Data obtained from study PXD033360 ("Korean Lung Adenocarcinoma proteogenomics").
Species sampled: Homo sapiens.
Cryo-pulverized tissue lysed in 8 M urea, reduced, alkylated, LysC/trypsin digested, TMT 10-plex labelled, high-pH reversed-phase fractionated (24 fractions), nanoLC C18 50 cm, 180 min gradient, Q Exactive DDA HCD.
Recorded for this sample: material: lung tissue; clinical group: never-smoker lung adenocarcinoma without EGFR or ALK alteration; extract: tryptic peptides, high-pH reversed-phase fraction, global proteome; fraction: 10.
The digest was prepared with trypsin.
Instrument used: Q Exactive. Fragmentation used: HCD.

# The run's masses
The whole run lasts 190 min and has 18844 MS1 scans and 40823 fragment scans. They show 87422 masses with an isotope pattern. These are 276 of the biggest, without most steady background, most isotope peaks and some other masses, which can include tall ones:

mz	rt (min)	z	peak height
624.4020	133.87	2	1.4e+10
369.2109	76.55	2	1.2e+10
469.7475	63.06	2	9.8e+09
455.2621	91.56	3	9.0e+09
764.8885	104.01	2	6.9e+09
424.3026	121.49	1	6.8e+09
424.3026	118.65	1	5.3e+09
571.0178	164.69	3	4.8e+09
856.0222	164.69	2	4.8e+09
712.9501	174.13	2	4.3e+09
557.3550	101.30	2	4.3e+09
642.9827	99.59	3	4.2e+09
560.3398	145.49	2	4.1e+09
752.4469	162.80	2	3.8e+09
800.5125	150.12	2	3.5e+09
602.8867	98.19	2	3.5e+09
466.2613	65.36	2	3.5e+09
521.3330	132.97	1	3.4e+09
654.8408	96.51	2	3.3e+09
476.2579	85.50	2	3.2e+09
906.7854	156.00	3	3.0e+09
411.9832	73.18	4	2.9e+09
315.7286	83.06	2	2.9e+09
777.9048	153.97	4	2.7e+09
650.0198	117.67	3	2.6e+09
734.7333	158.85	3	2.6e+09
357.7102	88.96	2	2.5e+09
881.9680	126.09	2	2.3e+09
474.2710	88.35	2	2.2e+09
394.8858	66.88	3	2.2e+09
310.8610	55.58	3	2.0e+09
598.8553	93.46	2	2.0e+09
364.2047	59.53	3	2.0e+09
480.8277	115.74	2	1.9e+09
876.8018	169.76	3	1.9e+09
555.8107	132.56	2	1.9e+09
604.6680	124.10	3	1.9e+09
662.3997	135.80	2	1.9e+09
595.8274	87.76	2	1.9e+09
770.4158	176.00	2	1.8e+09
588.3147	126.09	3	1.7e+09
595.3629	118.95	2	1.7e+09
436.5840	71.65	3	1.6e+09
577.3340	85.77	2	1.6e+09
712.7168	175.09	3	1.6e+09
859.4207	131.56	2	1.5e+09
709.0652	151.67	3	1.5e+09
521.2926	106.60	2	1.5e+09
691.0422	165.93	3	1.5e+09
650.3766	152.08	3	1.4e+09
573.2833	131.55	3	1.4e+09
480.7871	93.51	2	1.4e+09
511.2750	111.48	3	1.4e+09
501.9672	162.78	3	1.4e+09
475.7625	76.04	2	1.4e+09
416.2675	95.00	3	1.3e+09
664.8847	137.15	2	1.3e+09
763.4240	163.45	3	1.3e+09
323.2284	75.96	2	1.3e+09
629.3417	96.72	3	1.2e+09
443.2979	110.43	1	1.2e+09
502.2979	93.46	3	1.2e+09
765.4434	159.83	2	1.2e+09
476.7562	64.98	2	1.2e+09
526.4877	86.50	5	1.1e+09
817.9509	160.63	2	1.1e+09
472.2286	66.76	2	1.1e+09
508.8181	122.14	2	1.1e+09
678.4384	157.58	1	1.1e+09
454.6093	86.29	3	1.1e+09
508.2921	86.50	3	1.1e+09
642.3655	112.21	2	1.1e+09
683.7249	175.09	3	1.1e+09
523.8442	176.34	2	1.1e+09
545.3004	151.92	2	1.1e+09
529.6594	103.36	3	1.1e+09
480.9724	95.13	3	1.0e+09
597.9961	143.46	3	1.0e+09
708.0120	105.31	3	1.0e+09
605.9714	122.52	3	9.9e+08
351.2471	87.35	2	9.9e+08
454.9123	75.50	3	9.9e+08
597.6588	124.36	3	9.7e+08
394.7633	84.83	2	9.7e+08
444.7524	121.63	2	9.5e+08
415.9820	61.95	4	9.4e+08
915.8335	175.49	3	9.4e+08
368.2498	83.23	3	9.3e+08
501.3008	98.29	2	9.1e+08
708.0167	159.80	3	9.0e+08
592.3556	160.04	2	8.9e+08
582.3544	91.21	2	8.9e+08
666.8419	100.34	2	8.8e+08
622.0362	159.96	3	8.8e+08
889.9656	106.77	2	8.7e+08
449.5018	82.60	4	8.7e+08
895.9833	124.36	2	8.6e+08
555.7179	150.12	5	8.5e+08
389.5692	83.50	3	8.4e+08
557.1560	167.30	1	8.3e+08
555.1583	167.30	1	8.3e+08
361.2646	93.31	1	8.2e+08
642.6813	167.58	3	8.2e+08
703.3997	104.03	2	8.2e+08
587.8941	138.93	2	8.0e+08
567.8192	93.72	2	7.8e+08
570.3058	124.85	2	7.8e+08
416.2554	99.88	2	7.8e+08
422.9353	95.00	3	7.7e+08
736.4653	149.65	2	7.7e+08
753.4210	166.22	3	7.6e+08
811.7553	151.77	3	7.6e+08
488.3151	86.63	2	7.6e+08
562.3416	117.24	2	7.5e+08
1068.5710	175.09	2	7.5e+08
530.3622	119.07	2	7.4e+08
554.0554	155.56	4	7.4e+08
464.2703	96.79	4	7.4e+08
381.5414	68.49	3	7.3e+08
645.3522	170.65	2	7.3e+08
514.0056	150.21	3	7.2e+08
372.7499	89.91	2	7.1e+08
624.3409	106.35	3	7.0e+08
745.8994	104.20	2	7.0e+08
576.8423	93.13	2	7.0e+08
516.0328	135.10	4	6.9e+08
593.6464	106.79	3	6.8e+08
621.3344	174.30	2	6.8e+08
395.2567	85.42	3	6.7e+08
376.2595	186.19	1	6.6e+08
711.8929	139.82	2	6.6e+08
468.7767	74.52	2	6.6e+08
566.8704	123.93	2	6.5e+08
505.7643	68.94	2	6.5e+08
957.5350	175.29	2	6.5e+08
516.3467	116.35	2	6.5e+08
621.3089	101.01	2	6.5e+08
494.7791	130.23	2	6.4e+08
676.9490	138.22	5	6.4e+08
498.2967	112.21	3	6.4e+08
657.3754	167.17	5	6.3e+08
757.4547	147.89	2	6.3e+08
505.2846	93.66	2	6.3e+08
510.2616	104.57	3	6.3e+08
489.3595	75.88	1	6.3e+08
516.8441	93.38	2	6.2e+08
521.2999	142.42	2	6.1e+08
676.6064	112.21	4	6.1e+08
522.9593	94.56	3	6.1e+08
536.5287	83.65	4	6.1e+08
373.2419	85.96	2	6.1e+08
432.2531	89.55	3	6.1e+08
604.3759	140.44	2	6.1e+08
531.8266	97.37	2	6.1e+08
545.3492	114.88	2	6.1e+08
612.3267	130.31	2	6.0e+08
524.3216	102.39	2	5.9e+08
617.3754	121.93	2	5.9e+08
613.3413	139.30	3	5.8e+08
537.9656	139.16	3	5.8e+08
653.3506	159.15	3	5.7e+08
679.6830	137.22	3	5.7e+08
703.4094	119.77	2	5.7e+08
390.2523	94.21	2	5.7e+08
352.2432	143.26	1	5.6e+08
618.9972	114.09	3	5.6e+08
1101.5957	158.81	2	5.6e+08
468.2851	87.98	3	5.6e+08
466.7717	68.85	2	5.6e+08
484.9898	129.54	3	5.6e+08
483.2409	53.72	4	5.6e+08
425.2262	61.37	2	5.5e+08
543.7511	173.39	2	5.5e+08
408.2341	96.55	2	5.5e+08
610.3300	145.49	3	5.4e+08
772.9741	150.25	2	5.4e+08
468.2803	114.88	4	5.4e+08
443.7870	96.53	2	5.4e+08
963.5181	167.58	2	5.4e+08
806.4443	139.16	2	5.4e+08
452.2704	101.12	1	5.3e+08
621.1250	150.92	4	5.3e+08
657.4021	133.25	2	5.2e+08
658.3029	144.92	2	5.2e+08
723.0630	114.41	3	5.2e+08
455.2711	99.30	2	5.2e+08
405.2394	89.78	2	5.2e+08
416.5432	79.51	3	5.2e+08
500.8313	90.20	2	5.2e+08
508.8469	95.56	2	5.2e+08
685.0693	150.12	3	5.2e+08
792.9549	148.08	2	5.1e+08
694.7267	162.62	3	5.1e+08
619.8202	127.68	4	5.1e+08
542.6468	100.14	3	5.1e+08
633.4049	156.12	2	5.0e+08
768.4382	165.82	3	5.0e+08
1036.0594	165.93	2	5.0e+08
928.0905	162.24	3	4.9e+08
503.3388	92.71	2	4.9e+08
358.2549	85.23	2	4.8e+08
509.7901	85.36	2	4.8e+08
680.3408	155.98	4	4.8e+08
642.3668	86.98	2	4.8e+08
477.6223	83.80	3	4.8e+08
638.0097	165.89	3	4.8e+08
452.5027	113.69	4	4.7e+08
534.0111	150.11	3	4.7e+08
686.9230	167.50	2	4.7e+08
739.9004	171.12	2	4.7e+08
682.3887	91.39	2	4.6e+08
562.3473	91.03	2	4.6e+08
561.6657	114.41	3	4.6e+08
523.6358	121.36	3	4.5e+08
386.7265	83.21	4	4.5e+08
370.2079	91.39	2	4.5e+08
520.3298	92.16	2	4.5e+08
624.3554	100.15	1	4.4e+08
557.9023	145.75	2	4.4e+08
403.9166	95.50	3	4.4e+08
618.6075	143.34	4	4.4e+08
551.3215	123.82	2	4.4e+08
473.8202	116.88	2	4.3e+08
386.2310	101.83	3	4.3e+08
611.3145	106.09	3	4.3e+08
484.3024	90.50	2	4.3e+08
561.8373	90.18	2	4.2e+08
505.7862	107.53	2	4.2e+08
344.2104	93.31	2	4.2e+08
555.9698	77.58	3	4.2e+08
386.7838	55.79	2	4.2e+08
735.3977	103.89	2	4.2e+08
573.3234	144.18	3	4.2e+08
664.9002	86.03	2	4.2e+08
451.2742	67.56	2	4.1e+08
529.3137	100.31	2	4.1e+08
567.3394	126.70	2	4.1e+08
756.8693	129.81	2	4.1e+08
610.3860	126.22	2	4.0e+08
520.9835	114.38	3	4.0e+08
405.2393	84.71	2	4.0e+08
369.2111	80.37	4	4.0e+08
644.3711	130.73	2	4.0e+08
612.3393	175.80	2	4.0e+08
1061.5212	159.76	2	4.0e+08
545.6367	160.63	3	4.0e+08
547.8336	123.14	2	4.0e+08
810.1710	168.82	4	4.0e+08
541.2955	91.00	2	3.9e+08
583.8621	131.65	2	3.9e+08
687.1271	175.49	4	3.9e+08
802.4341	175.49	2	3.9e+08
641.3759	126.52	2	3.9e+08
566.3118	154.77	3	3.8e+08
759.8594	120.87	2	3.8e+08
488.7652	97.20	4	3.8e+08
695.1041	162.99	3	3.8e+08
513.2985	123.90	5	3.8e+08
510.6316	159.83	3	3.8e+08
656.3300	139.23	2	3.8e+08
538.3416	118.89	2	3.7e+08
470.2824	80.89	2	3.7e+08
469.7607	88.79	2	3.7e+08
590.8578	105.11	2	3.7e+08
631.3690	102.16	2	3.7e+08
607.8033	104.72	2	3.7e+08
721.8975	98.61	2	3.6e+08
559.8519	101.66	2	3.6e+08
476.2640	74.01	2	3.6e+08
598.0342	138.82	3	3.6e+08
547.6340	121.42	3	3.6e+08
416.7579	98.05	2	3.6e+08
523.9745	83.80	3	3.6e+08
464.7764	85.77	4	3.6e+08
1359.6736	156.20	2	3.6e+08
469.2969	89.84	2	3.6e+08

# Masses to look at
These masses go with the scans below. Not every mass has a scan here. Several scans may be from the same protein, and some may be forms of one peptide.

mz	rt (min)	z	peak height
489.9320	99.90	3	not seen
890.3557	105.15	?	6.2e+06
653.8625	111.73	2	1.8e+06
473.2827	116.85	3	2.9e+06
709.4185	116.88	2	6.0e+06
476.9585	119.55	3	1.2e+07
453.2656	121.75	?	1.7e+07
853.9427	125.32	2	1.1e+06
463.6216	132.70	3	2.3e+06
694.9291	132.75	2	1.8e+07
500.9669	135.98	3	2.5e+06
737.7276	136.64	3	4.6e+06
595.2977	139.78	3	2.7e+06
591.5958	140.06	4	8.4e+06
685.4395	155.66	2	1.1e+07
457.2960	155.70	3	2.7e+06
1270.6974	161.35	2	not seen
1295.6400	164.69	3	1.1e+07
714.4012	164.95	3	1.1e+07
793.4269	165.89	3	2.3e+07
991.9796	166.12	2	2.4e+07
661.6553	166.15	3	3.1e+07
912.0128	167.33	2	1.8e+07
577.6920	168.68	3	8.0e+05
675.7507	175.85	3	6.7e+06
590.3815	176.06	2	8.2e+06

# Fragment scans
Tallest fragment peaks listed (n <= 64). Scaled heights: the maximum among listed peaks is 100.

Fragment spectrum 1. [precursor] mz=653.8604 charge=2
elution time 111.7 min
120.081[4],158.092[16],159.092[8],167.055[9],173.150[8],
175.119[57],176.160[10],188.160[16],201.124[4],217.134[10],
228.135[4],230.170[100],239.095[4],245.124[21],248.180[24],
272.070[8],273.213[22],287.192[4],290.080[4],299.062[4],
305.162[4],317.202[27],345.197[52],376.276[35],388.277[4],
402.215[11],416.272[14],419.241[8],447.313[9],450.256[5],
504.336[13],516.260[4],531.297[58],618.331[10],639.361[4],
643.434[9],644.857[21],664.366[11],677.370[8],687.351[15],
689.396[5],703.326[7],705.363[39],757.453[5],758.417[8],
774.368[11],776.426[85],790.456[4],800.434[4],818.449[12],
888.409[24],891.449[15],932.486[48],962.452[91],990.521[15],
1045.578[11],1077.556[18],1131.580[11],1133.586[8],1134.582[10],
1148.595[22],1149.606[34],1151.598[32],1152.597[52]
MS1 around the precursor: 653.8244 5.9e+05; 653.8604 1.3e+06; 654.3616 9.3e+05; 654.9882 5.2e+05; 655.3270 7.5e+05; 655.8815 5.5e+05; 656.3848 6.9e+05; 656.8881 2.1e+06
Putative IDs: {"(tmt)-SVDSSLGGLSR": "almost certain, 99%"}
From: Integrin beta-1-binding protein 1 (ITGB1BP1, O14713)
Fragment annotation: y1-NH3 158.09 | y1 175.12 | SL internal 201.12 | LGG internal 228.14 | whole tag 230.17 | y2-NH3 245.12 | b1 317.20 | y7++ 345.20 | a2 388.28 | b2 416.27 | b3 531.30 | b4 618.33 | parent-H2O++ 644.86 | a5 677.37 | b5-H2O 687.35 | y7 689.40 | b5 705.36 | y8-H2O 758.42 | y8 776.43 | a6 790.46 | b6-H2O 800.43 | b6 818.45 | y9 891.45 | b8 932.49 | y10 990.52 | b9 1045.58

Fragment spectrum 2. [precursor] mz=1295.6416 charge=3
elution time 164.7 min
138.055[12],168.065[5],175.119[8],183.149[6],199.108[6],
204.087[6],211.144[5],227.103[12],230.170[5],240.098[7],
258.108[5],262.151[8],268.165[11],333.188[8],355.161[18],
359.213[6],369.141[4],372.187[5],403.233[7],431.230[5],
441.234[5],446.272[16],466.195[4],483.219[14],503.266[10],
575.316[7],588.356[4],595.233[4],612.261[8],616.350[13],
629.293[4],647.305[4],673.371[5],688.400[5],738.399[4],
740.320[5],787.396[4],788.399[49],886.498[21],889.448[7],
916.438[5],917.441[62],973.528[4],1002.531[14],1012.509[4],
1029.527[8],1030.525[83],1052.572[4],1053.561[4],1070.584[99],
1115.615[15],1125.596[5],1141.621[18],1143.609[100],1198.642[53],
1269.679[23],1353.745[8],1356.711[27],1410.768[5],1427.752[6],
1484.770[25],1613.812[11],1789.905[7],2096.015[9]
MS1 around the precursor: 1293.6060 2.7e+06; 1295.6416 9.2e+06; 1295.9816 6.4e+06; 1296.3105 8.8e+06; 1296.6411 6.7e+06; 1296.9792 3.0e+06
Putative IDs: {"(tmt)-EGSLGDELLPLGYSEPEQQEGASAGAPSPTLELASR": "almost certain, 99%"}
From: BTB/POZ domain-containing protein KCTD12 (KCTD12, Q96CX2)
Fragment annotation: y1 175.12 | LP-CO internal 183.15 | PT internal 199.11 | LP internal 211.14 | EP internal 227.10 | whole tag 230.17 | EQ-H2O internal 240.10 | EQ internal 258.11 | y2 262.15 | PLG internal 268.17 | y3 333.19 | PEQ internal 355.16 | b1 359.21 | PLGY internal 431.23 | PTLE internal 441.23 | y4 446.27 | PEQQ internal 483.22 | b3 503.27 | y5 575.32 | a4 588.36 | PEQQE internal 612.26 | b4 616.35 | PLGYSE internal 647.31 | b5 673.37 | y6 688.40 | b6 788.40 | y8 886.50 | a7 889.45 | b7 917.44 | y9 973.53 | a8 1002.53 | b8-H2O 1012.51 | b8 1030.53 | y10-H2O 1052.57 | y10-NH3 1053.56 | y10 1070.58 | a9 1115.62 | b9-H2O 1125.60 | y11 1141.62 | b9 1143.61 | y12 1198.64 | y13 1269.68 | b11 1353.75 | y14 1356.71 | b12 1410.77 | y15 1427.75 | y16 1484.77 | y17 1613.81 | b15 1789.91 | y21 2096.02

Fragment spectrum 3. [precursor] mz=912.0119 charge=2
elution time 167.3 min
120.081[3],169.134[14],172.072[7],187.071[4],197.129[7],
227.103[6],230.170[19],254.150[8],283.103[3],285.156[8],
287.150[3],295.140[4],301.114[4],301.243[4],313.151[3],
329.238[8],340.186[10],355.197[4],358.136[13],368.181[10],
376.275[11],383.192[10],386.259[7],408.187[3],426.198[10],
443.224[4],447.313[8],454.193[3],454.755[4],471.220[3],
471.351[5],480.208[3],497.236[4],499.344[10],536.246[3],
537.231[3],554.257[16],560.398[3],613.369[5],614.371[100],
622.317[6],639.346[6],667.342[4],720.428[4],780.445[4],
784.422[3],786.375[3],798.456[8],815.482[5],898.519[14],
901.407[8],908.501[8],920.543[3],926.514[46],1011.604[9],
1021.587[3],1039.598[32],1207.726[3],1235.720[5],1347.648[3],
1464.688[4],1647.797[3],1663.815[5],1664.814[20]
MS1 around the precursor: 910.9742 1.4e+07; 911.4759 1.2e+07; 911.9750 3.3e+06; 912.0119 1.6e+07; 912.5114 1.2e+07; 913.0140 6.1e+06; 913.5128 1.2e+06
Putative IDs: {"(tmt)-VGLDPSQLPVGENGIV": "almost certain, 99%"}
From: Methylthioribulose-1-phosphate dehydratase (APIP, Q96GX9)
Fragment annotation: PV-CO internal 169.13 | NG internal 172.07 | GE internal 187.07 | PV internal 197.13 | whole tag 230.17 | PVG internal 254.15 | GEN-H2O internal 283.10 | NGI internal 285.16 | PSQ-H2O internal 295.14 | GEN internal 301.11 | a1 301.24 | PSQ internal 313.15 | b1 329.24 | GENG internal 358.14 | GLDP internal 383.19 | b2 386.26 | a3 471.35 | PVGEN internal 497.24 | b3 499.34 | PVGENG internal 554.26 | b4 614.37 | b6-H2O 780.45 | y8 784.42 | b6 798.46 | a7 898.52 | b7-H2O 908.50 | b7 926.51 | a8 1011.60 | b8-H2O 1021.59 | b8 1039.60 | a10 1207.73 | b10 1235.72

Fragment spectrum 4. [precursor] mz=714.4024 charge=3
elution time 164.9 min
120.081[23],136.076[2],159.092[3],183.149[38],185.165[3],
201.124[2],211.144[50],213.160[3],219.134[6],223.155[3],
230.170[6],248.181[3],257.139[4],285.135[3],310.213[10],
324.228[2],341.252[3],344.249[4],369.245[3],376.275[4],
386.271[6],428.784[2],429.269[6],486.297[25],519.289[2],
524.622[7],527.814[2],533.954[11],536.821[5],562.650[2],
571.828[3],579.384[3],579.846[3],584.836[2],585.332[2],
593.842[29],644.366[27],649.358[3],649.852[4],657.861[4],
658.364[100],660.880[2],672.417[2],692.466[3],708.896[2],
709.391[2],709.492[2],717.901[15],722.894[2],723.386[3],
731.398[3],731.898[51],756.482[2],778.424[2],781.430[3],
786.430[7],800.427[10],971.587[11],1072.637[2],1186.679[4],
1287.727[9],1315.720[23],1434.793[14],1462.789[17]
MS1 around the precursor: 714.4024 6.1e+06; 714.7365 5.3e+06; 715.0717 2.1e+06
Putative IDs: {"(tmt)-RPLIFDTNEFHIPLVT": "almost certain, 99%"}
From: DNA-directed RNA polymerase III subunit RPC1 (POLR3A, O14802)
Fragment annotation: Imm-F 120.08 | PL-CO internal 183.15 | LV-CO internal 185.17 | y2-H2O 201.12 | PL internal 211.14 | LV internal 213.16 | y2 219.13 | whole tag 230.17 | FH-CO internal 257.14 | FH internal 285.14 | PLV internal 310.21 | PLI internal 324.23 | b1 386.27 | b5++ 428.78 | y4 429.27 | b6++ 486.30 | b7-H2O++ 527.81 | b7++ 536.82 | b3-NH3 579.38 | b8-H2O++ 584.84 | b8-NH3++ 585.33 | b8++ 593.84 | b9-H2O++ 649.36 | b9-NH3++ 649.85 | b9++ 658.36 | b4-NH3 692.47 | b4 709.49 | b10-H2O++ 722.89 | b10-NH3++ 723.39 | b10++ 731.90 | b11++ 800.43 | b6 971.59 | b7 1072.64 | b8 1186.68 | a9 1287.73 | b9 1315.72 | a10 1434.79 | b10 1462.79

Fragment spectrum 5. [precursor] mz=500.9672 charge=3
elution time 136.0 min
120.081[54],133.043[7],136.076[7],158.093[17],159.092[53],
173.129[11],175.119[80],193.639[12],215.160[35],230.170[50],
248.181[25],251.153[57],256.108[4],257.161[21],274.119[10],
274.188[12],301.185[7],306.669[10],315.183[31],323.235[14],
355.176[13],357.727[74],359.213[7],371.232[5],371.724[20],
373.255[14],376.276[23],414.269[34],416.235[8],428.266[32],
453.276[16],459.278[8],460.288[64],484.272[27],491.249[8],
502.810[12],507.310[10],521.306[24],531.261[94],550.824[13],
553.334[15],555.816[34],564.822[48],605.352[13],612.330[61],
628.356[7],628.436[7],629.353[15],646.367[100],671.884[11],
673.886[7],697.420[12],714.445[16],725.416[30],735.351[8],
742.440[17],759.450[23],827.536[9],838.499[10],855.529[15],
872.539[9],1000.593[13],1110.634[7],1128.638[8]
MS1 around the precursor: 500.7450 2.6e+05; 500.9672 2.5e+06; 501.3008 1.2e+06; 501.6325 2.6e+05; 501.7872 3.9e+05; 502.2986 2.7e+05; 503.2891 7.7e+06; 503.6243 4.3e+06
Putative IDs: {"(tmt)-RDQLIWSVVR": "almost certain, 99%"}
From: Intermembrane lipid transfer protein VPS13C (VPS13C, Q709C8)
Fragment annotation: y1-NH3 158.09 | Imm-W 159.09 | y1 175.12 | b1++ 193.64 | whole tag 230.17 | b2++ 251.15 | WS-H2O internal 256.11 | y2-NH3 257.16 | WS internal 274.12 | y2 274.19 | b3-NH3++ 306.67 | b3++ 315.18 | b4++ 371.72 | y3 373.26 | b5++ 428.27 | y4 460.29 | b2-NH3 484.27 | b6++ 521.31 | b7-H2O++ 555.82 | b7++ 564.82 | b8-H2O++ 605.35 | b3-NH3 612.33 | y5-H2O 628.36 | b3 629.35 | y5 646.37 | a4 714.45 | b4-NH3 725.42 | b4 742.44 | y6 759.45 | a5 827.54 | b5-NH3 838.50 | b5 855.53 | y7 872.54 | y8 1000.59 | b7-H2O 1110.63 | b7 1128.64

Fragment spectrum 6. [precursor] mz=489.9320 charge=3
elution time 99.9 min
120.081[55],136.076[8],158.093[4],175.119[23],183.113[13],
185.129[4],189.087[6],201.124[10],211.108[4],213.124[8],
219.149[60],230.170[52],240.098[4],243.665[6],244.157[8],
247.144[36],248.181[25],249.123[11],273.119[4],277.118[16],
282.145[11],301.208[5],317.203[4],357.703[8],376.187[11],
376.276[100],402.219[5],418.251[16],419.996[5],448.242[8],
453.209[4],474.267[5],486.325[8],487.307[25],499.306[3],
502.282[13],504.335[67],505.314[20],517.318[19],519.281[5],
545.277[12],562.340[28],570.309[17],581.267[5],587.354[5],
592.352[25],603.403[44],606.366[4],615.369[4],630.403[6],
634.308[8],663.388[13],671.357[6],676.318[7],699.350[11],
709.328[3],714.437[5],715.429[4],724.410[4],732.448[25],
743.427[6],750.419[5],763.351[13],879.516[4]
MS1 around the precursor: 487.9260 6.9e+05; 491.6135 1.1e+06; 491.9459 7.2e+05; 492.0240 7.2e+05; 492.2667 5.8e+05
Putative IDs: {"(tmt)-AM(ox)ADELSEK(tmt)": "almost certain, 99%"}
From: Caveolin-1 (CAV1, Q03135)
Fragment annotation: whole tag 230.17 | y2-H2O++ 244.16 | b1 301.21 | y1 376.28 | b2 448.24 | y2-H2O 487.31 | y2 505.31 | b3 519.28 | b4-CH4SO 570.31 | y3 592.35 | b4 634.31 | b5-CH4SO 699.35 | b5 763.35

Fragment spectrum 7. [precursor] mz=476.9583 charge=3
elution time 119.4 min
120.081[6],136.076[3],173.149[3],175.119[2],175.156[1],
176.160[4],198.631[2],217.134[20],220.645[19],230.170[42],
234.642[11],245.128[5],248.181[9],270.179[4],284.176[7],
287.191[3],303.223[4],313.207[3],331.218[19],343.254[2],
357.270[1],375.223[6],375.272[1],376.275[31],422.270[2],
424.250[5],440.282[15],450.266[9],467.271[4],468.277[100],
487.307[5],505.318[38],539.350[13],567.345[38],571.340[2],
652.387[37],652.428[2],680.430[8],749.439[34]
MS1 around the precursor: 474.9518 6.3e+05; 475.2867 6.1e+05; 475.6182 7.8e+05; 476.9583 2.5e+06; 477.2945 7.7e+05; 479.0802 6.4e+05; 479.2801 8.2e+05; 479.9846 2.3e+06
Putative IDs: {"(tmt)-THVLPFEK(tmt)": "almost certain, 99%"}
From: All-trans-retinol dehydrogenase [NAD(+)] ADH1B (ADH1B, P00325) (or a close relative)
Fragment annotation: Imm-F 120.08 | PF-CO internal 217.13 | whole tag 230.17 | b2++ 234.64 | PF internal 245.13 | b3++ 284.18 | a1 303.22 | b1 331.22 | y4++ 375.22 | y1 376.28 | a2 440.28 | b2-H2O 450.27 | b2 468.28 | y2-H2O 487.31 | y2 505.32 | a3 539.35 | b3 567.35 | y3 652.39 | b4 680.43 | y4 749.44

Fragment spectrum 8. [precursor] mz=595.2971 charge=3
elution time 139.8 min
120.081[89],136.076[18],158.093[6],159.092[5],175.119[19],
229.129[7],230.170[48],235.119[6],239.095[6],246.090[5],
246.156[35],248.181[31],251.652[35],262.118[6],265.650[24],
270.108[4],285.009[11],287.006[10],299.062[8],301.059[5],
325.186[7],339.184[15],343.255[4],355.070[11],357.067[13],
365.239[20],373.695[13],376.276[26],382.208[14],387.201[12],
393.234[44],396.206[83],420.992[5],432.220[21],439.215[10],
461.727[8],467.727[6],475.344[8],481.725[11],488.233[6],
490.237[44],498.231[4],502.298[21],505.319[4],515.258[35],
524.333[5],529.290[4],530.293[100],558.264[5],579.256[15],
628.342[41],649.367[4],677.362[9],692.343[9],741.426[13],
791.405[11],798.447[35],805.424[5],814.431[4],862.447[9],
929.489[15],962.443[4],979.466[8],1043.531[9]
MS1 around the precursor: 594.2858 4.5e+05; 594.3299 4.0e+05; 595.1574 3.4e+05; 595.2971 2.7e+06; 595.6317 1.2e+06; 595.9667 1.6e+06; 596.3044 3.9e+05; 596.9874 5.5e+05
Putative IDs: {"(tmt)-YHFNMGLLM(ox)GEAR": "almost certain, 99%"}
From: Glutamine--tRNA ligase (QARS1, P47897)
Fragment annotation: Imm-F 120.08 | Imm-Y 136.08 | y1-NH3 158.09 | y1 175.12 | y2-NH3 229.13 | whole tag 230.17 | NM internal 246.09 | y2 246.16 | FN internal 262.12 | b2++ 265.65 | b3++ 339.18 | a1 365.24 | b4-H2O++ 387.20 | b1 393.23 | b4++ 396.21 | y4 432.22 | b5++ 461.73 | b6-NH3++ 481.73 | b6++ 490.24 | a2 502.30 | y5-CH4SO 515.26 | b2 530.29 | y5 579.26 | y6-CH4SO 628.34 | a3 649.37 | b3 677.36 | y6 692.34 | y7-CH4SO 741.43 | b4 791.41 | y8-CH4SO 798.45 | y7 805.42 | y8 862.45 | y9-CH4SO 929.49 | b6-NH3 962.44 | b6 979.47 | y10-CH4SO 1043.53

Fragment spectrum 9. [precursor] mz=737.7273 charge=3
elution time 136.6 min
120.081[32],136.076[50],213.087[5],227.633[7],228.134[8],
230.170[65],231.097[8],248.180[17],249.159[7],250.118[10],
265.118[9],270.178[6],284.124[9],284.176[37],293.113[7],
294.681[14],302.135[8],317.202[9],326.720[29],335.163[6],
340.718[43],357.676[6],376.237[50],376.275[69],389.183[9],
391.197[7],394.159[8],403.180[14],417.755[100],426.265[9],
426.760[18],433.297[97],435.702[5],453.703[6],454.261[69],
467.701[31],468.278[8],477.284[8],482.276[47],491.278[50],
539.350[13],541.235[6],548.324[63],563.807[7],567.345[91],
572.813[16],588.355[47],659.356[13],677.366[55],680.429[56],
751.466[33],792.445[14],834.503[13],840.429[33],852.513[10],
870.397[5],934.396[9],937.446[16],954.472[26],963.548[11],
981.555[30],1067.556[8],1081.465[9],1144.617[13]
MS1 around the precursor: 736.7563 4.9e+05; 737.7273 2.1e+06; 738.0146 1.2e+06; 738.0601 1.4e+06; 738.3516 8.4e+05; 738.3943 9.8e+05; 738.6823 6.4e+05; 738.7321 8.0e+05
Putative IDs: {"(tmt)-SHLIATEYLNYEDGK(tmt)": "almost certain, 99%"}
From: Methionine--tRNA ligase, cytoplasmic (MARS1, P56192)
Fragment annotation: Imm-Y 136.08 | TE-H2O internal 213.09 | b2++ 227.63 | LN internal 228.13 | whole tag 230.17 | TE internal 231.10 | EY-CO internal 265.12 | ATE-H2O internal 284.12 | b3++ 284.18 | EY internal 293.11 | ATE internal 302.14 | b1 317.20 | b4++ 340.72 | b5++ 376.24 | y1 376.28 | YLN internal 391.20 | TEY internal 394.16 | b6-H2O++ 417.76 | a2 426.27 | b6++ 426.76 | y2 433.30 | b2 454.26 | b7-H2O++ 482.28 | b7++ 491.28 | a3 539.35 | y3 548.32 | b8-H2O++ 563.81 | b3 567.35 | b8++ 572.81 | y4-H2O 659.36 | y4 677.37 | b4 680.43 | b5 751.47 | b6-H2O 834.50 | y5 840.43 | b6 852.51 | y6-NH3 937.45 | y6 954.47 | b7-H2O 963.55 | b7 981.56 | y7 1067.56 | b8 1144.62

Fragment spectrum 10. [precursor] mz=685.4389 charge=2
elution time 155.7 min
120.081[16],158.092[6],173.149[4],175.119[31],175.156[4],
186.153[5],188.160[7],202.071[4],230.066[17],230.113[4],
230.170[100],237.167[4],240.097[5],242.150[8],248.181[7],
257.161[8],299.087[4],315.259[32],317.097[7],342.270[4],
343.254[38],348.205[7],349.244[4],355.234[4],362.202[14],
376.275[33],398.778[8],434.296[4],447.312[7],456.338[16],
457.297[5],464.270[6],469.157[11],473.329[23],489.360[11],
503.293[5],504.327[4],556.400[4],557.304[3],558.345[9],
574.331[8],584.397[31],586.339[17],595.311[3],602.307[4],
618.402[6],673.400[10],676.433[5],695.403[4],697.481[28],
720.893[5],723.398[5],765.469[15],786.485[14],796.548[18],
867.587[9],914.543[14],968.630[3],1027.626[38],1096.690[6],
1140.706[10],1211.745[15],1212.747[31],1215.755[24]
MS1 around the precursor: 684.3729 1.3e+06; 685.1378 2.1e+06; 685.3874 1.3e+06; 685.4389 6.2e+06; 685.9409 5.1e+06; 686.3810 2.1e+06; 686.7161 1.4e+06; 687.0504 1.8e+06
Putative IDs: {"(tmt)-ILQLVATGAVR": "almost certain, 99%"}
From: Glutamine--tRNA ligase (QARS1, P47897)
Fragment annotation: y1-NH3 158.09 | y1 175.12 | ATG internal 230.11 | whole tag 230.17 | LQ internal 242.15 | y2-NH3 257.16 | a1 315.26 | b1 343.25 | LQL internal 355.23 | b2 456.34 | y5 503.29 | a3 556.40 | y6-NH3 557.30 | y6 574.33 | b3 584.40 | y7 673.40 | parent-H2O++ 676.43 | b4 697.48 | y8 786.49 | b5 796.55 | b6 867.59 | y9 914.54 | b7 968.63 | y10 1027.63 | b9 1096.69

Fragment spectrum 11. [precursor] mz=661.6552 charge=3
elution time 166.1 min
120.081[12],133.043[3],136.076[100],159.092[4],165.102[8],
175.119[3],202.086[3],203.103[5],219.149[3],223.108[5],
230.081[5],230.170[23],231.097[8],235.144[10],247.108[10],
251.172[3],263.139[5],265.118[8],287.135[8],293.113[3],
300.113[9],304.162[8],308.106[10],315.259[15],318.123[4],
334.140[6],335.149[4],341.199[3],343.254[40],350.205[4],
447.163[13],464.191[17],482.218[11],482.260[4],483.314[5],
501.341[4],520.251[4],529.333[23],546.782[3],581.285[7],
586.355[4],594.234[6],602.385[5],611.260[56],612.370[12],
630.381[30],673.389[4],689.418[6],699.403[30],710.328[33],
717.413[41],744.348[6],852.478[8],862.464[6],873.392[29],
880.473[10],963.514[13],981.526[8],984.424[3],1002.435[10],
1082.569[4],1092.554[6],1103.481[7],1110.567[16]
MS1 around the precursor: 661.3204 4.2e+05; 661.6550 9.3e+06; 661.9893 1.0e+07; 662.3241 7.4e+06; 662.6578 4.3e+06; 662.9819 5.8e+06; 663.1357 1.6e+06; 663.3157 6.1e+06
Putative IDs: {"(tmt)-IWTSYTEYVFC(cam)RE": "almost certain, 99%"}
From: BTB/POZ domain-containing protein KCTD12 (KCTD12, Q96CX2)
Fragment annotation: Imm-F 120.08 | Imm-C(cam) 133.04 | Imm-Y 136.08 | Imm-W 159.09 | TE-CO internal 203.10 | whole tag 230.17 | TE internal 231.10 | YV-CO internal 235.14 | YT-H2O internal 247.11 | YV internal 263.14 | YT internal 265.12 | y2-NH3 287.14 | EY internal 293.11 | y2 304.16 | FC(cam) internal 308.11 | a1 315.26 | b1 343.25 | y3-NH3 447.16 | y3 464.19 | a2 501.34 | b2 529.33 | y4-NH3 594.23 | a3 602.39 | y4 611.26 | b3-H2O 612.37 | b3 630.38 | a4 689.42 | b4-H2O 699.40 | y5 710.33 | b4 717.41 | a5 852.48 | b5-H2O 862.46 | y6 873.39 | b5 880.47 | b6-H2O 963.51 | b6 981.53 | y7-H2O 984.42 | y7 1002.44 | a7 1082.57 | b7-H2O 1092.55 | y8 1103.48 | b7 1110.57

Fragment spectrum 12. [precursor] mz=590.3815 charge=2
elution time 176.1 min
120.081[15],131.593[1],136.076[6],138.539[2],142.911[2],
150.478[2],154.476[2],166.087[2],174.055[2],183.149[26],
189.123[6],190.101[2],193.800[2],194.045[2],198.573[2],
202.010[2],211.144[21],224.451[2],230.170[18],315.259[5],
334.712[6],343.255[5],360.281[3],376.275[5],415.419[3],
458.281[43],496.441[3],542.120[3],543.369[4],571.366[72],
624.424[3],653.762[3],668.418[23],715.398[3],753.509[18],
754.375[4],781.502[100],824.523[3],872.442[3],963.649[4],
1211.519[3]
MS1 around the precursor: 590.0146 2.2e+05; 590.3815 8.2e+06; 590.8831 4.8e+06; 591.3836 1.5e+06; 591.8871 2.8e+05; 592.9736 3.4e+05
Putative IDs: {"(tmt)-IDLPLPIVA": "almost certain, 99%"}
From: E3 ubiquitin-protein ligase UBR4 (UBR4, Q5T4S7)
Fragment annotation: LP-CO internal 183.15 | y2 189.12 | LP internal 211.14 | whole tag 230.17 | a1 315.26 | b1 343.26 | b2 458.28 | a3 543.37 | b3 571.37 | b4 668.42 | a5 753.51 | b5 781.50

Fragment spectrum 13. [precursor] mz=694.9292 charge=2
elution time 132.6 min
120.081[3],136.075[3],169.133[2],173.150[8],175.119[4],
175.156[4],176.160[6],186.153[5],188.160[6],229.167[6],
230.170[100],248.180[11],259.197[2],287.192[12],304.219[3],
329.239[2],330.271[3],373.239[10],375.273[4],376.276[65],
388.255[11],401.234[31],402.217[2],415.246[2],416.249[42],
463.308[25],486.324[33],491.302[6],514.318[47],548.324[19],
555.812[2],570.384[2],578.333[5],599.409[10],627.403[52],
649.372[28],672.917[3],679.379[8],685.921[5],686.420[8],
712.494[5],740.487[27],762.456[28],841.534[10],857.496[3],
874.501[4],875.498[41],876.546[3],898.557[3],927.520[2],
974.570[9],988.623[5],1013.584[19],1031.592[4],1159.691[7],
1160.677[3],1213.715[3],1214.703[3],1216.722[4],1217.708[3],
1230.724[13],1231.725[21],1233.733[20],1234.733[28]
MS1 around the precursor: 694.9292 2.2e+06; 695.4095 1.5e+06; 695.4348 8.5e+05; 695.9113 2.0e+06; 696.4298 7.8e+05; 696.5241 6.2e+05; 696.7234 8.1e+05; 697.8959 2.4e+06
Putative IDs: {"(tmt)-GNLLLTGDK(tmt)": "almost certain, 99%"}
From: E3 ubiquitin-protein ligase UBR4 (UBR4, Q5T4S7)
Fragment annotation: whole tag 230.17 | a1 259.20 | b1 287.19 | a2 373.24 | y1 376.28 | b2 401.23 | a3 486.32 | y2 491.30 | b3 514.32 | y3 548.32 | a4 599.41 | b4 627.40 | y4 649.37 | parent-H2O++ 685.92 | parent-NH3++ 686.42 | a5 712.49 | b5 740.49 | y5 762.46 | b6 841.53 | b7 898.56 | y7 988.62 | b8 1013.58

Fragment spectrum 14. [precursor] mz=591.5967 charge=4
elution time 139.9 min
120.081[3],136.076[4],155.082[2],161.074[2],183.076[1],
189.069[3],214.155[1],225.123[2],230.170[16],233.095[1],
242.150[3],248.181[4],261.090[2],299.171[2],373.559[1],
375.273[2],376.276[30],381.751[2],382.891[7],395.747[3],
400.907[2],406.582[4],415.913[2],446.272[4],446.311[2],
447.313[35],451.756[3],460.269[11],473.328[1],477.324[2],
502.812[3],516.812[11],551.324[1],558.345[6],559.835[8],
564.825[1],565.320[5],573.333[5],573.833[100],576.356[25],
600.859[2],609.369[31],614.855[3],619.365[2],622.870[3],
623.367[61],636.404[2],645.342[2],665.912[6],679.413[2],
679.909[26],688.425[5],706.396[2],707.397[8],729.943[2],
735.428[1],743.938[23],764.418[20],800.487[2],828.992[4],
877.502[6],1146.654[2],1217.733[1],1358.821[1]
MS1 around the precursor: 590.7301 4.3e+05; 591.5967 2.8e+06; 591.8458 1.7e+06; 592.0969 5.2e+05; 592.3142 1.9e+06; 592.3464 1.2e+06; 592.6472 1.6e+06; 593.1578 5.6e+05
Putative IDs: {"(tmt)-GRPLHELNVLQLGMEAK(tmt)": "almost certain, 99%"}
From: Intermembrane lipid transfer protein VPS13C (VPS13C, Q709C8)
Fragment annotation: GM-CO internal 161.07 | GM internal 189.07 | LQ-CO internal 214.16 | whole tag 230.17 | ME-CO internal 233.10 | LQ internal 242.15 | ME internal 261.09 | QLG internal 299.17 | y1 376.28 | b8+++ 382.89 | b5++ 395.75 | b9+++ 415.91 | y2 447.31 | b6-NH3++ 451.76 | b6++ 460.27 | b7++ 516.81 | y3-H2O 558.35 | b8-H2O++ 564.83 | b8-NH3++ 565.32 | b8++ 573.83 | y3 576.36 | b9-NH3++ 614.86 | b9++ 623.37 | b4-NH3 636.40 | b10++ 679.91 | y4 707.40 | b11-NH3++ 735.43 | b11++ 743.94 | y5 764.42 | b12++ 800.49 | b13++ 828.99 | y6 877.50 | b8 1146.65 | b10 1358.82

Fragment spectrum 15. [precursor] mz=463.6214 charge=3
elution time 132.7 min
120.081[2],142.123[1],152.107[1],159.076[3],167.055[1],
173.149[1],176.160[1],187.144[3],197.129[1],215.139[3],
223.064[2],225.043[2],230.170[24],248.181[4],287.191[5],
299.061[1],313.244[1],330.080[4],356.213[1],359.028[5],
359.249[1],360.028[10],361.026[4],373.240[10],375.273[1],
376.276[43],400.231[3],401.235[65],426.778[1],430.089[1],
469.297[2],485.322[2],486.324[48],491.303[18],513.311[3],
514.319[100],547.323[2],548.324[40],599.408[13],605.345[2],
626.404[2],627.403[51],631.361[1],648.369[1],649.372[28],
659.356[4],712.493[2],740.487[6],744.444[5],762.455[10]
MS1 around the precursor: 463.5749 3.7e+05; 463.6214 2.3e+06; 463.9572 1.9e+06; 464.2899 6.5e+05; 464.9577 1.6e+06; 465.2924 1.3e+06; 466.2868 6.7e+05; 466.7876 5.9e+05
The same neutral mass as scan 13, at another charge and at about the same time. The peaks in common include scan 13's b3, b4, b5, y1, y2, y3, y4 and y5.
Putative IDs: {"(tmt)-GNLLLTGDK(tmt)": "almost certain, 99%"}
From: E3 ubiquitin-protein ligase UBR4 (UBR4, Q5T4S7)
Fragment annotation: TG internal 159.08 | LT-CO internal 187.14 | LT-H2O internal 197.13 | LT internal 215.14 | whole tag 230.17 | b1 287.19 | y1-NH3 359.25 | a2 373.24 | y1 376.28 | b2 401.24 | a3 486.32 | y2 491.30 | b3 514.32 | y3 548.32 | a4 599.41 | b4 627.40 | y4-H2O 631.36 | y4 649.37 | a5 712.49 | b5 740.49 | y5-H2O 744.44 | y5 762.46

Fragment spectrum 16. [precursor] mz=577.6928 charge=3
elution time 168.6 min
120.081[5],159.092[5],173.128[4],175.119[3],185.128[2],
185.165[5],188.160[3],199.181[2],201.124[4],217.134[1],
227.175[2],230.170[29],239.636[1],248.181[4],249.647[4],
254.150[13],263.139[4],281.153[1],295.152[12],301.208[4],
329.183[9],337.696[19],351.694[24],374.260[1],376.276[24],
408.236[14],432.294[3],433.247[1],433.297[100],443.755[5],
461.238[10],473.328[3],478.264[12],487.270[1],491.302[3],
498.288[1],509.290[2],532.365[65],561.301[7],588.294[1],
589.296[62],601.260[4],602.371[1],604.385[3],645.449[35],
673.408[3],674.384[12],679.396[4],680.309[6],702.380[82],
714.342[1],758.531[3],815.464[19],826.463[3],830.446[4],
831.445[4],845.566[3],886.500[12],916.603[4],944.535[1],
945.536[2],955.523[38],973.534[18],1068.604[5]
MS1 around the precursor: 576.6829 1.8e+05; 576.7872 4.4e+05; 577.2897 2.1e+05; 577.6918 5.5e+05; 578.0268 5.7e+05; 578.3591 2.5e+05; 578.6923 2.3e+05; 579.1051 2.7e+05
Putative IDs: {"(tmt)-AC(cam)QIIASILVGK(tmt)": "almost certain, 99%"}
From: DNA-directed RNA polymerase III subunit RPC1 (POLR3A, O14802)
Fragment annotation: SI-CO internal 173.13 | IA internal 185.13 | II-CO internal 199.18 | SI internal 201.12 | II internal 227.18 | whole tag 230.17 | b1 301.21 | y1 376.28 | a2 433.25 | y2 433.30 | b2 461.24 | y3 532.37 | a3 561.30 | b3 589.30 | y4 645.45 | a4 674.38 | b4 702.38 | y5 758.53 | b5 815.46 | y6 845.57 | b6 886.50 | y7 916.60 | a7 945.54 | b7-H2O 955.52 | b7 973.53 | b8-H2O 1068.60

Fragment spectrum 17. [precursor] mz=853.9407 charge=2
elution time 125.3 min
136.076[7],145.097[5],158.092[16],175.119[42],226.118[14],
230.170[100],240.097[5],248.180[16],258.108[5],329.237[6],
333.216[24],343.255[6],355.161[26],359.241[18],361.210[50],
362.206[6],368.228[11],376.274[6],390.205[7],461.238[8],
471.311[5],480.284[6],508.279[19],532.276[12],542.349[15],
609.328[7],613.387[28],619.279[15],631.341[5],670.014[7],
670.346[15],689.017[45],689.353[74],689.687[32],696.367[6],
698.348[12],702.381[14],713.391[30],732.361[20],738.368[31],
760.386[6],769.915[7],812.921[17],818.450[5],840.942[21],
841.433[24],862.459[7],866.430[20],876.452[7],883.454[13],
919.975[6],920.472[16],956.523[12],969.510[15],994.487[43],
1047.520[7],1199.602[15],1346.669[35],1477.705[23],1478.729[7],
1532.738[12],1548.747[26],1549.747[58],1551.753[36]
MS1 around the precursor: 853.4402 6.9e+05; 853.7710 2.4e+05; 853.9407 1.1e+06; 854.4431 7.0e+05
Putative IDs: {"(tmt)-MFTQ(deam)QQPQELAR": "almost certain, 99%"}
From: BTB/POZ domain-containing protein KCTD12 (KCTD12, Q96CX2)
Fragment annotation: y1-NH3 158.09 | y1 175.12 | whole tag 230.17 | a1 333.22 | PQE internal 355.16 | y3 359.24 | b1 361.21 | a2 480.28 | b2 508.28 | b3 609.33 | y6-NH3 696.37 | y6 713.39 | b4 738.37 | b5 866.43 | y8 969.51 | b6 994.49 | y10 1199.60 | y11 1346.67

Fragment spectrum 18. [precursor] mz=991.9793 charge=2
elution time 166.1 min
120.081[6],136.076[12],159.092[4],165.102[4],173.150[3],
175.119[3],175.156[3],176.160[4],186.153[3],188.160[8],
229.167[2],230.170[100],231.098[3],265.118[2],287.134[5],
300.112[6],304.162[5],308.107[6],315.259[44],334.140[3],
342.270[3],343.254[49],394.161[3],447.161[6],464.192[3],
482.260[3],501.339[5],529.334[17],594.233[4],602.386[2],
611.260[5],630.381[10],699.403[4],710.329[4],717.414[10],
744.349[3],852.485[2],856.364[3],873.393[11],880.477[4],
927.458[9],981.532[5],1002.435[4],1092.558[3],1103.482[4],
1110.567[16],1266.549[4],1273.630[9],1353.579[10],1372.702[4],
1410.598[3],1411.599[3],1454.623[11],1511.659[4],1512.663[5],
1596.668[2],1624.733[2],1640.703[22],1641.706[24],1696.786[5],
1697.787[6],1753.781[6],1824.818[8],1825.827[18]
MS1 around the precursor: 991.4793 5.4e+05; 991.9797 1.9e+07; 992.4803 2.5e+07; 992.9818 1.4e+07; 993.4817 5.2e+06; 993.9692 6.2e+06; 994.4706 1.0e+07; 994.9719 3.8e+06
Same neutral mass as scan 11, at another charge and at about the same time. Shared peaks include scan 11's b7, y2, y3, y4, y5, y6, y7 and y8.
Putative IDs: {"(tmt)-IWTSYTEYVFC(cam)RE": "almost certain, 99%"}
From: BTB/POZ domain-containing protein KCTD12 (KCTD12, Q96CX2)
Fragment annotation: Imm-F 120.08 | Imm-Y 136.08 | Imm-W 159.09 | whole tag 230.17 | TE internal 231.10 | YT internal 265.12 | y2-NH3 287.13 | y2 304.16 | FC(cam) internal 308.11 | a1 315.26 | b1 343.25 | YTE internal 394.16 | y3-NH3 447.16 | y3 464.19 | a2 501.34 | b2 529.33 | y4-NH3 594.23 | a3 602.39 | y4 611.26 | b3 630.38 | b4-H2O 699.40 | y5 710.33 | b4 717.41 | a5 852.49 | y6-NH3 856.36 | y6 873.39 | b5 880.48 | b6 981.53 | y7 1002.44 | b7-H2O 1092.56 | y8 1103.48 | b7 1110.57 | y9 1266.55 | b8 1273.63 | y10 1353.58 | b9 1372.70 | y11 1454.62 | y12 1640.70 | y12 isotope 1641.71

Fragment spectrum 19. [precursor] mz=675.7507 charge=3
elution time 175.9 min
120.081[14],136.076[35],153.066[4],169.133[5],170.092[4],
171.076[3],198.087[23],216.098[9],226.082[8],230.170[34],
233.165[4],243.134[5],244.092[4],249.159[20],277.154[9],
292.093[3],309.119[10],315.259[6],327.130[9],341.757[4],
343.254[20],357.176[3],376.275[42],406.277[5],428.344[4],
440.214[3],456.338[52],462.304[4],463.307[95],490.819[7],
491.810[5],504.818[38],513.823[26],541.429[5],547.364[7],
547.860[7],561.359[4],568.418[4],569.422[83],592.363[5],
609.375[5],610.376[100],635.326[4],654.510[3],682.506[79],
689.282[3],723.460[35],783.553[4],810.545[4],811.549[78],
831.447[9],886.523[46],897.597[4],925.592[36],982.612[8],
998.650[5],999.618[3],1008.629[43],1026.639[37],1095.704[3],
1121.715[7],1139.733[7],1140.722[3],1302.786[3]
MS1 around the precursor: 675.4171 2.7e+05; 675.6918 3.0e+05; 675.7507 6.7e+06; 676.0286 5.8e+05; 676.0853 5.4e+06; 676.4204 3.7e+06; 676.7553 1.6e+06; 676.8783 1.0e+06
Putative IDs: {"(tmt)-LIILENTIYLFSK(tmt)": "almost certain, 99%"}
From: Methylcrotonoyl-CoA carboxylase subunit alpha, mitochondrial (MCCC1, Q96RQ3)
Fragment annotation: Imm-F 120.08 | Imm-Y 136.08 | NT-H2O internal 198.09 | NT internal 216.10 | EN-H2O internal 226.08 | whole tag 230.17 | LE internal 243.13 | EN internal 244.09 | IY-CO internal 249.16 | IY internal 277.15 | a1 315.26 | b1 343.25 | LEN internal 357.18 | y1 376.28 | a2 428.34 | b2 456.34 | y2 463.31 | a3 541.43 | b3 569.42 | y3-H2O 592.36 | y3 610.38 | a4 654.51 | b4 682.51 | y4 723.46 | a5 783.55 | b5 811.55 | y5 886.52 | a6 897.60 | b6 925.59 | a7 998.65 | b7-H2O 1008.63 | b7 1026.64 | b8-H2O 1121.72 | b8 1139.73 | b9 1302.79

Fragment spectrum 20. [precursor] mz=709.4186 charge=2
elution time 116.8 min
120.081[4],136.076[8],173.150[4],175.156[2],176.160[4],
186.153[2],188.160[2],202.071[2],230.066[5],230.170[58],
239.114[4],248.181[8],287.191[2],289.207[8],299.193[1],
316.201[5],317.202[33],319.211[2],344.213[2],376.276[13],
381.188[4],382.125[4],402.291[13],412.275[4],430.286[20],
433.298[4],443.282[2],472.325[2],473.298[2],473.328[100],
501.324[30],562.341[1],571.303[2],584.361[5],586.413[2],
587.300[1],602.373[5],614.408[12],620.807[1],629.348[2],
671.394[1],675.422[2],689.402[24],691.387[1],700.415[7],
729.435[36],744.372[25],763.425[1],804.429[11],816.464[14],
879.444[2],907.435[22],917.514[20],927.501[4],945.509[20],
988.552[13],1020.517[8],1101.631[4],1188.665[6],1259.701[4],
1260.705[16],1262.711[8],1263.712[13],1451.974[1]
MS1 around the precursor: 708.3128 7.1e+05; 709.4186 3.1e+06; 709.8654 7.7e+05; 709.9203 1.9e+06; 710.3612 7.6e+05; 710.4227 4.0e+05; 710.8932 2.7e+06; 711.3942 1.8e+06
Putative IDs: {"(tmt)-SIALDSEPK(tmt)": "almost certain, 99%"}
From: Intermembrane lipid transfer protein VPS13C (VPS13C, Q709C8)
Fragment annotation: whole tag 230.17 | a1 289.21 | b1 317.20 | y1 376.28 | a2 402.29 | b2-H2O 412.28 | b2 430.29 | y2 473.33 | b3 501.32 | y3-H2O 584.36 | a4 586.41 | y3 602.37 | b4 614.41 | y4-H2O 671.39 | y4 689.40 | parent-H2O++ 700.42 | b5 729.44 | y5 804.43 | b6 816.46 | y6 917.51 | b7-H2O 927.50 | b7 945.51 | y7 988.55 | y8 1101.63

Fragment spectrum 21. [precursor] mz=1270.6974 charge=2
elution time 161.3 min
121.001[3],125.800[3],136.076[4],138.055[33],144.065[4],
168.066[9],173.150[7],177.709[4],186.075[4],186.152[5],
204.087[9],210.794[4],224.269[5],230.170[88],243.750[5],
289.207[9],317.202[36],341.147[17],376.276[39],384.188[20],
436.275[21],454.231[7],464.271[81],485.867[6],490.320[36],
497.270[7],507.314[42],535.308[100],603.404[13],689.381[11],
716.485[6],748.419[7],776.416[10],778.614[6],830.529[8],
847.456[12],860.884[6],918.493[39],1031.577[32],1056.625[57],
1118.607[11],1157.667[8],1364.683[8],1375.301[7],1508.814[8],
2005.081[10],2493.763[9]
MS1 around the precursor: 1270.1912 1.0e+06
Putative IDs: {"(tmt)-SFAPGSAALSTYTPENLLNK(tmt) picked at isotope +1": "almost certain, 99%"}
From: Protein LRATD2 (LRATD2, Q96KN1)
Fragment annotation: Imm-Y 136.08 | whole tag 230.17 | a1 289.21 | b1 317.20 | PEN internal 341.15 | y1 376.28 | PGSAA internal 384.19 | a2 436.28 | PENL internal 454.23 | b2 464.27 | y2 490.32 | PGSAAL internal 497.27 | a3 507.31 | b3 535.31 | y3 603.40 | b5 689.38 | y4 716.49 | a6 748.42 | b6 776.42 | y5 830.53 | b7 847.46 | b8 918.49 | b9 1031.58 | y7 1056.63 | b10 1118.61 | y8 1157.67 | y11 1508.81 | y17 2005.08

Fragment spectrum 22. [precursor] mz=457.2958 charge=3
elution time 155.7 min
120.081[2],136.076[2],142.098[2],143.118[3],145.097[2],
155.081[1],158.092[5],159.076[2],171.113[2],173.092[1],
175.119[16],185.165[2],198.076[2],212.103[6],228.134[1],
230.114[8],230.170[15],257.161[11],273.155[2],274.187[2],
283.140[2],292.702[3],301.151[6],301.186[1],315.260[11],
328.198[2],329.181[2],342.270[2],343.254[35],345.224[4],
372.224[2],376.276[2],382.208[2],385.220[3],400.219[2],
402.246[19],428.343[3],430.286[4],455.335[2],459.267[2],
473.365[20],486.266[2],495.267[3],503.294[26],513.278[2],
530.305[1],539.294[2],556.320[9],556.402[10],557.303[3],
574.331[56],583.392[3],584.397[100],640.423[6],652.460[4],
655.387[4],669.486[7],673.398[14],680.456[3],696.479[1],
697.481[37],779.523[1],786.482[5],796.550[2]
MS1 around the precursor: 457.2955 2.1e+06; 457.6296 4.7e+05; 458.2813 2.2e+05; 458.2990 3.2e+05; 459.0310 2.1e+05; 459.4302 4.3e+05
The same neutral mass as scan 10, at another charge and at about the same time. The peaks in common include scan 10's b3, b4, b5, y1, y5, y6, y7 and y8.
Putative IDs: {"(tmt)-ILQLVATGAVR": "almost certain, 99%"}
From: Glutamine--tRNA ligase (QARS1, P47897)
Fragment annotation: VA-CO internal 143.12 | AT-CO internal 145.10 | AT-H2O internal 155.08 | y1-NH3 158.09 | TG internal 159.08 | VA internal 171.11 | AT internal 173.09 | y1 175.12 | ATG-H2O internal 212.10 | GAV internal 228.13 | ATG internal 230.11 | whole tag 230.17 | y2-NH3 257.16 | y2 274.19 | ATGA internal 301.15 | a1 315.26 | y3-NH3 328.20 | VATG internal 329.18 | b1 343.25 | y3 345.22 | y4-NH3 385.22 | y4 402.25 | a2 428.34 | y5-NH3 486.27 | y5 503.29 | y6-H2O 556.32 | a3 556.40 | y6-NH3 557.30 | y6 574.33 | b3 584.40 | y7-H2O 655.39 | a4 669.49 | y7 673.40 | b4-NH3 680.46 | b4 697.48 | b5-NH3 779.52 | y8 786.48 | b5 796.55

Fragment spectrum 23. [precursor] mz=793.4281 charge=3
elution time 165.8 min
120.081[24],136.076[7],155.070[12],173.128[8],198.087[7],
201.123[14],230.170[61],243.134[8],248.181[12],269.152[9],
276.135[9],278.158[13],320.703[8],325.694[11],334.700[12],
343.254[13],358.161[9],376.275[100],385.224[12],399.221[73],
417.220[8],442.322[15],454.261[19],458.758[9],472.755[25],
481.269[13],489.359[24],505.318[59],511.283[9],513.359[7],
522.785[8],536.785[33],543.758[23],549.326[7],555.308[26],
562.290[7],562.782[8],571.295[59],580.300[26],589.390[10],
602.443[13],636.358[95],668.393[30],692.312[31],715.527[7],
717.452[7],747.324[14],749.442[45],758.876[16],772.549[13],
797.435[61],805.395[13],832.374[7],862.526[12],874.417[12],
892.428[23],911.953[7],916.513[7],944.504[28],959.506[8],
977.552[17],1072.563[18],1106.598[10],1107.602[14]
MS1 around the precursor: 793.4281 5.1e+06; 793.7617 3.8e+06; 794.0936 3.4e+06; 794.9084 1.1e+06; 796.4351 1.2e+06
Putative IDs: {"(tmt)-SHTLEFQSLEDLIMEK(tmt)": "almost certain, 99%"}
From: Protein LRATD2 (LRATD2, Q96KN1)
Fragment annotation: Imm-F 120.08 | SL-CO internal 173.13 | SL internal 201.12 | whole tag 230.17 | LE internal 243.13 | b3-H2O++ 269.15 | FQ internal 276.14 | b3++ 278.16 | b4-H2O++ 325.69 | b4++ 334.70 | LED internal 358.16 | y1 376.28 | b5++ 399.22 | b2 454.26 | b6++ 472.76 | y2 505.32 | b7++ 536.79 | b3 555.31 | b8-H2O++ 571.30 | b8++ 580.30 | y3 636.36 | b4 668.39 | y4 749.44 | b11++ 758.88 | b5 797.44 | y5 862.53 | a6 916.51 | b6 944.50 | y6 977.55 | b7 1072.56 | y7 1106.60 | y7 isotope 1107.60

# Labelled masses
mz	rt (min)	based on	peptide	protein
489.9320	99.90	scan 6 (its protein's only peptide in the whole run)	(tmt)-AM(ox)ADELSEK(tmt)	CAV1 (rests on one peptide)
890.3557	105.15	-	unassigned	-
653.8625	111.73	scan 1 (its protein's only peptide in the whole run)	(tmt)-SVDSSLGGLSR	ITGB1BP1 (rests on one peptide)
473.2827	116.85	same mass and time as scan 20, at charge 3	(tmt)-SIALDSEPK(tmt)	VPS13C
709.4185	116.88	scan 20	(tmt)-SIALDSEPK(tmt)	VPS13C
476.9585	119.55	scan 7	(tmt)-THVLPFEK(tmt)	ADH1B (or a close relative)
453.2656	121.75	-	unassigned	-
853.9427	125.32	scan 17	(tmt)-MFTQ(deam)QQPQELAR	KCTD12
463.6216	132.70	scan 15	(tmt)-GNLLLTGDK(tmt)	UBR4
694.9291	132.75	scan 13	(tmt)-GNLLLTGDK(tmt)	UBR4
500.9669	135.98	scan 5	(tmt)-RDQLIWSVVR	VPS13C
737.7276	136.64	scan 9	(tmt)-SHLIATEYLNYEDGK(tmt)	MARS1
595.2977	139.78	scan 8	(tmt)-YHFNMGLLM(ox)GEAR	QARS1
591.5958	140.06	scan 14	(tmt)-GRPLHELNVLQLGMEAK(tmt)	VPS13C
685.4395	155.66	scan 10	(tmt)-ILQLVATGAVR	QARS1
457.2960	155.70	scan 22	(tmt)-ILQLVATGAVR	QARS1
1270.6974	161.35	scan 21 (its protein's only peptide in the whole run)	(tmt)-SFAPGSAALSTYTPENLLNK(tmt) picked at isotope +1	LRATD2 (rests on one peptide)
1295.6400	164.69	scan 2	(tmt)-EGSLGDELLPLGYSEPEQQEGASAGAPSPTLELASR	KCTD12
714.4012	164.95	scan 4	(tmt)-RPLIFDTNEFHIPLVT	POLR3A
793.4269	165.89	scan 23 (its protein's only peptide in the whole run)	(tmt)-SHTLEFQSLEDLIMEK(tmt)	LRATD2 (rests on one peptide)
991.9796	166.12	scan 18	(tmt)-IWTSYTEYVFC(cam)RE	KCTD12
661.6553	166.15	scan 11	(tmt)-IWTSYTEYVFC(cam)RE	KCTD12
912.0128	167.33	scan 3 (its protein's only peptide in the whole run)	(tmt)-VGLDPSQLPVGENGIV	APIP (rests on one peptide)
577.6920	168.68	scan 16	(tmt)-AC(cam)QIIASILVGK(tmt)	POLR3A
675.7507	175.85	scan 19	(tmt)-LIILENTIYLFSK(tmt)	MCCC1
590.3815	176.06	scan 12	(tmt)-IDLPLPIVA	UBR4

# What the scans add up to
- Scans 2, 11, 17 and 18: 3 peptides of BTB/POZ domain-containing protein KCTD12 (KCTD12, Q96CX2). These scans cover residues 63-74, 149-184 and 313-325 of its 325 residues.
- Scans 4 and 16: 2 peptides of DNA-directed RNA polymerase III subunit RPC1 (POLR3A, O14802). These scans cover residues 564-575 and 1375-1390 of its 1390 residues.
- Scans 5, 14 and 20: 3 peptides of Intermembrane lipid transfer protein VPS13C (VPS13C, Q709C8). These scans cover residues 1446-1462, 3230-3238 and 3394-3403 of its 3753 residues.
- Scans 8, 10 and 22: 2 peptides of Glutamine--tRNA ligase (QARS1, P47897). These scans cover residues 142-154 and 499-509 of its 775 residues.
- Scans 12, 13 and 15: 2 peptides of E3 ubiquitin-protein ligase UBR4 (UBR4, Q5T4S7). These scans cover residues 3629-3637 and 4583-4591 of its 5183 residues.
- Scans 21 and 23: 2 peptides of Protein LRATD2 (LRATD2, Q96KN1). These scans cover residues 96-115 and 239-254 of its 310 residues.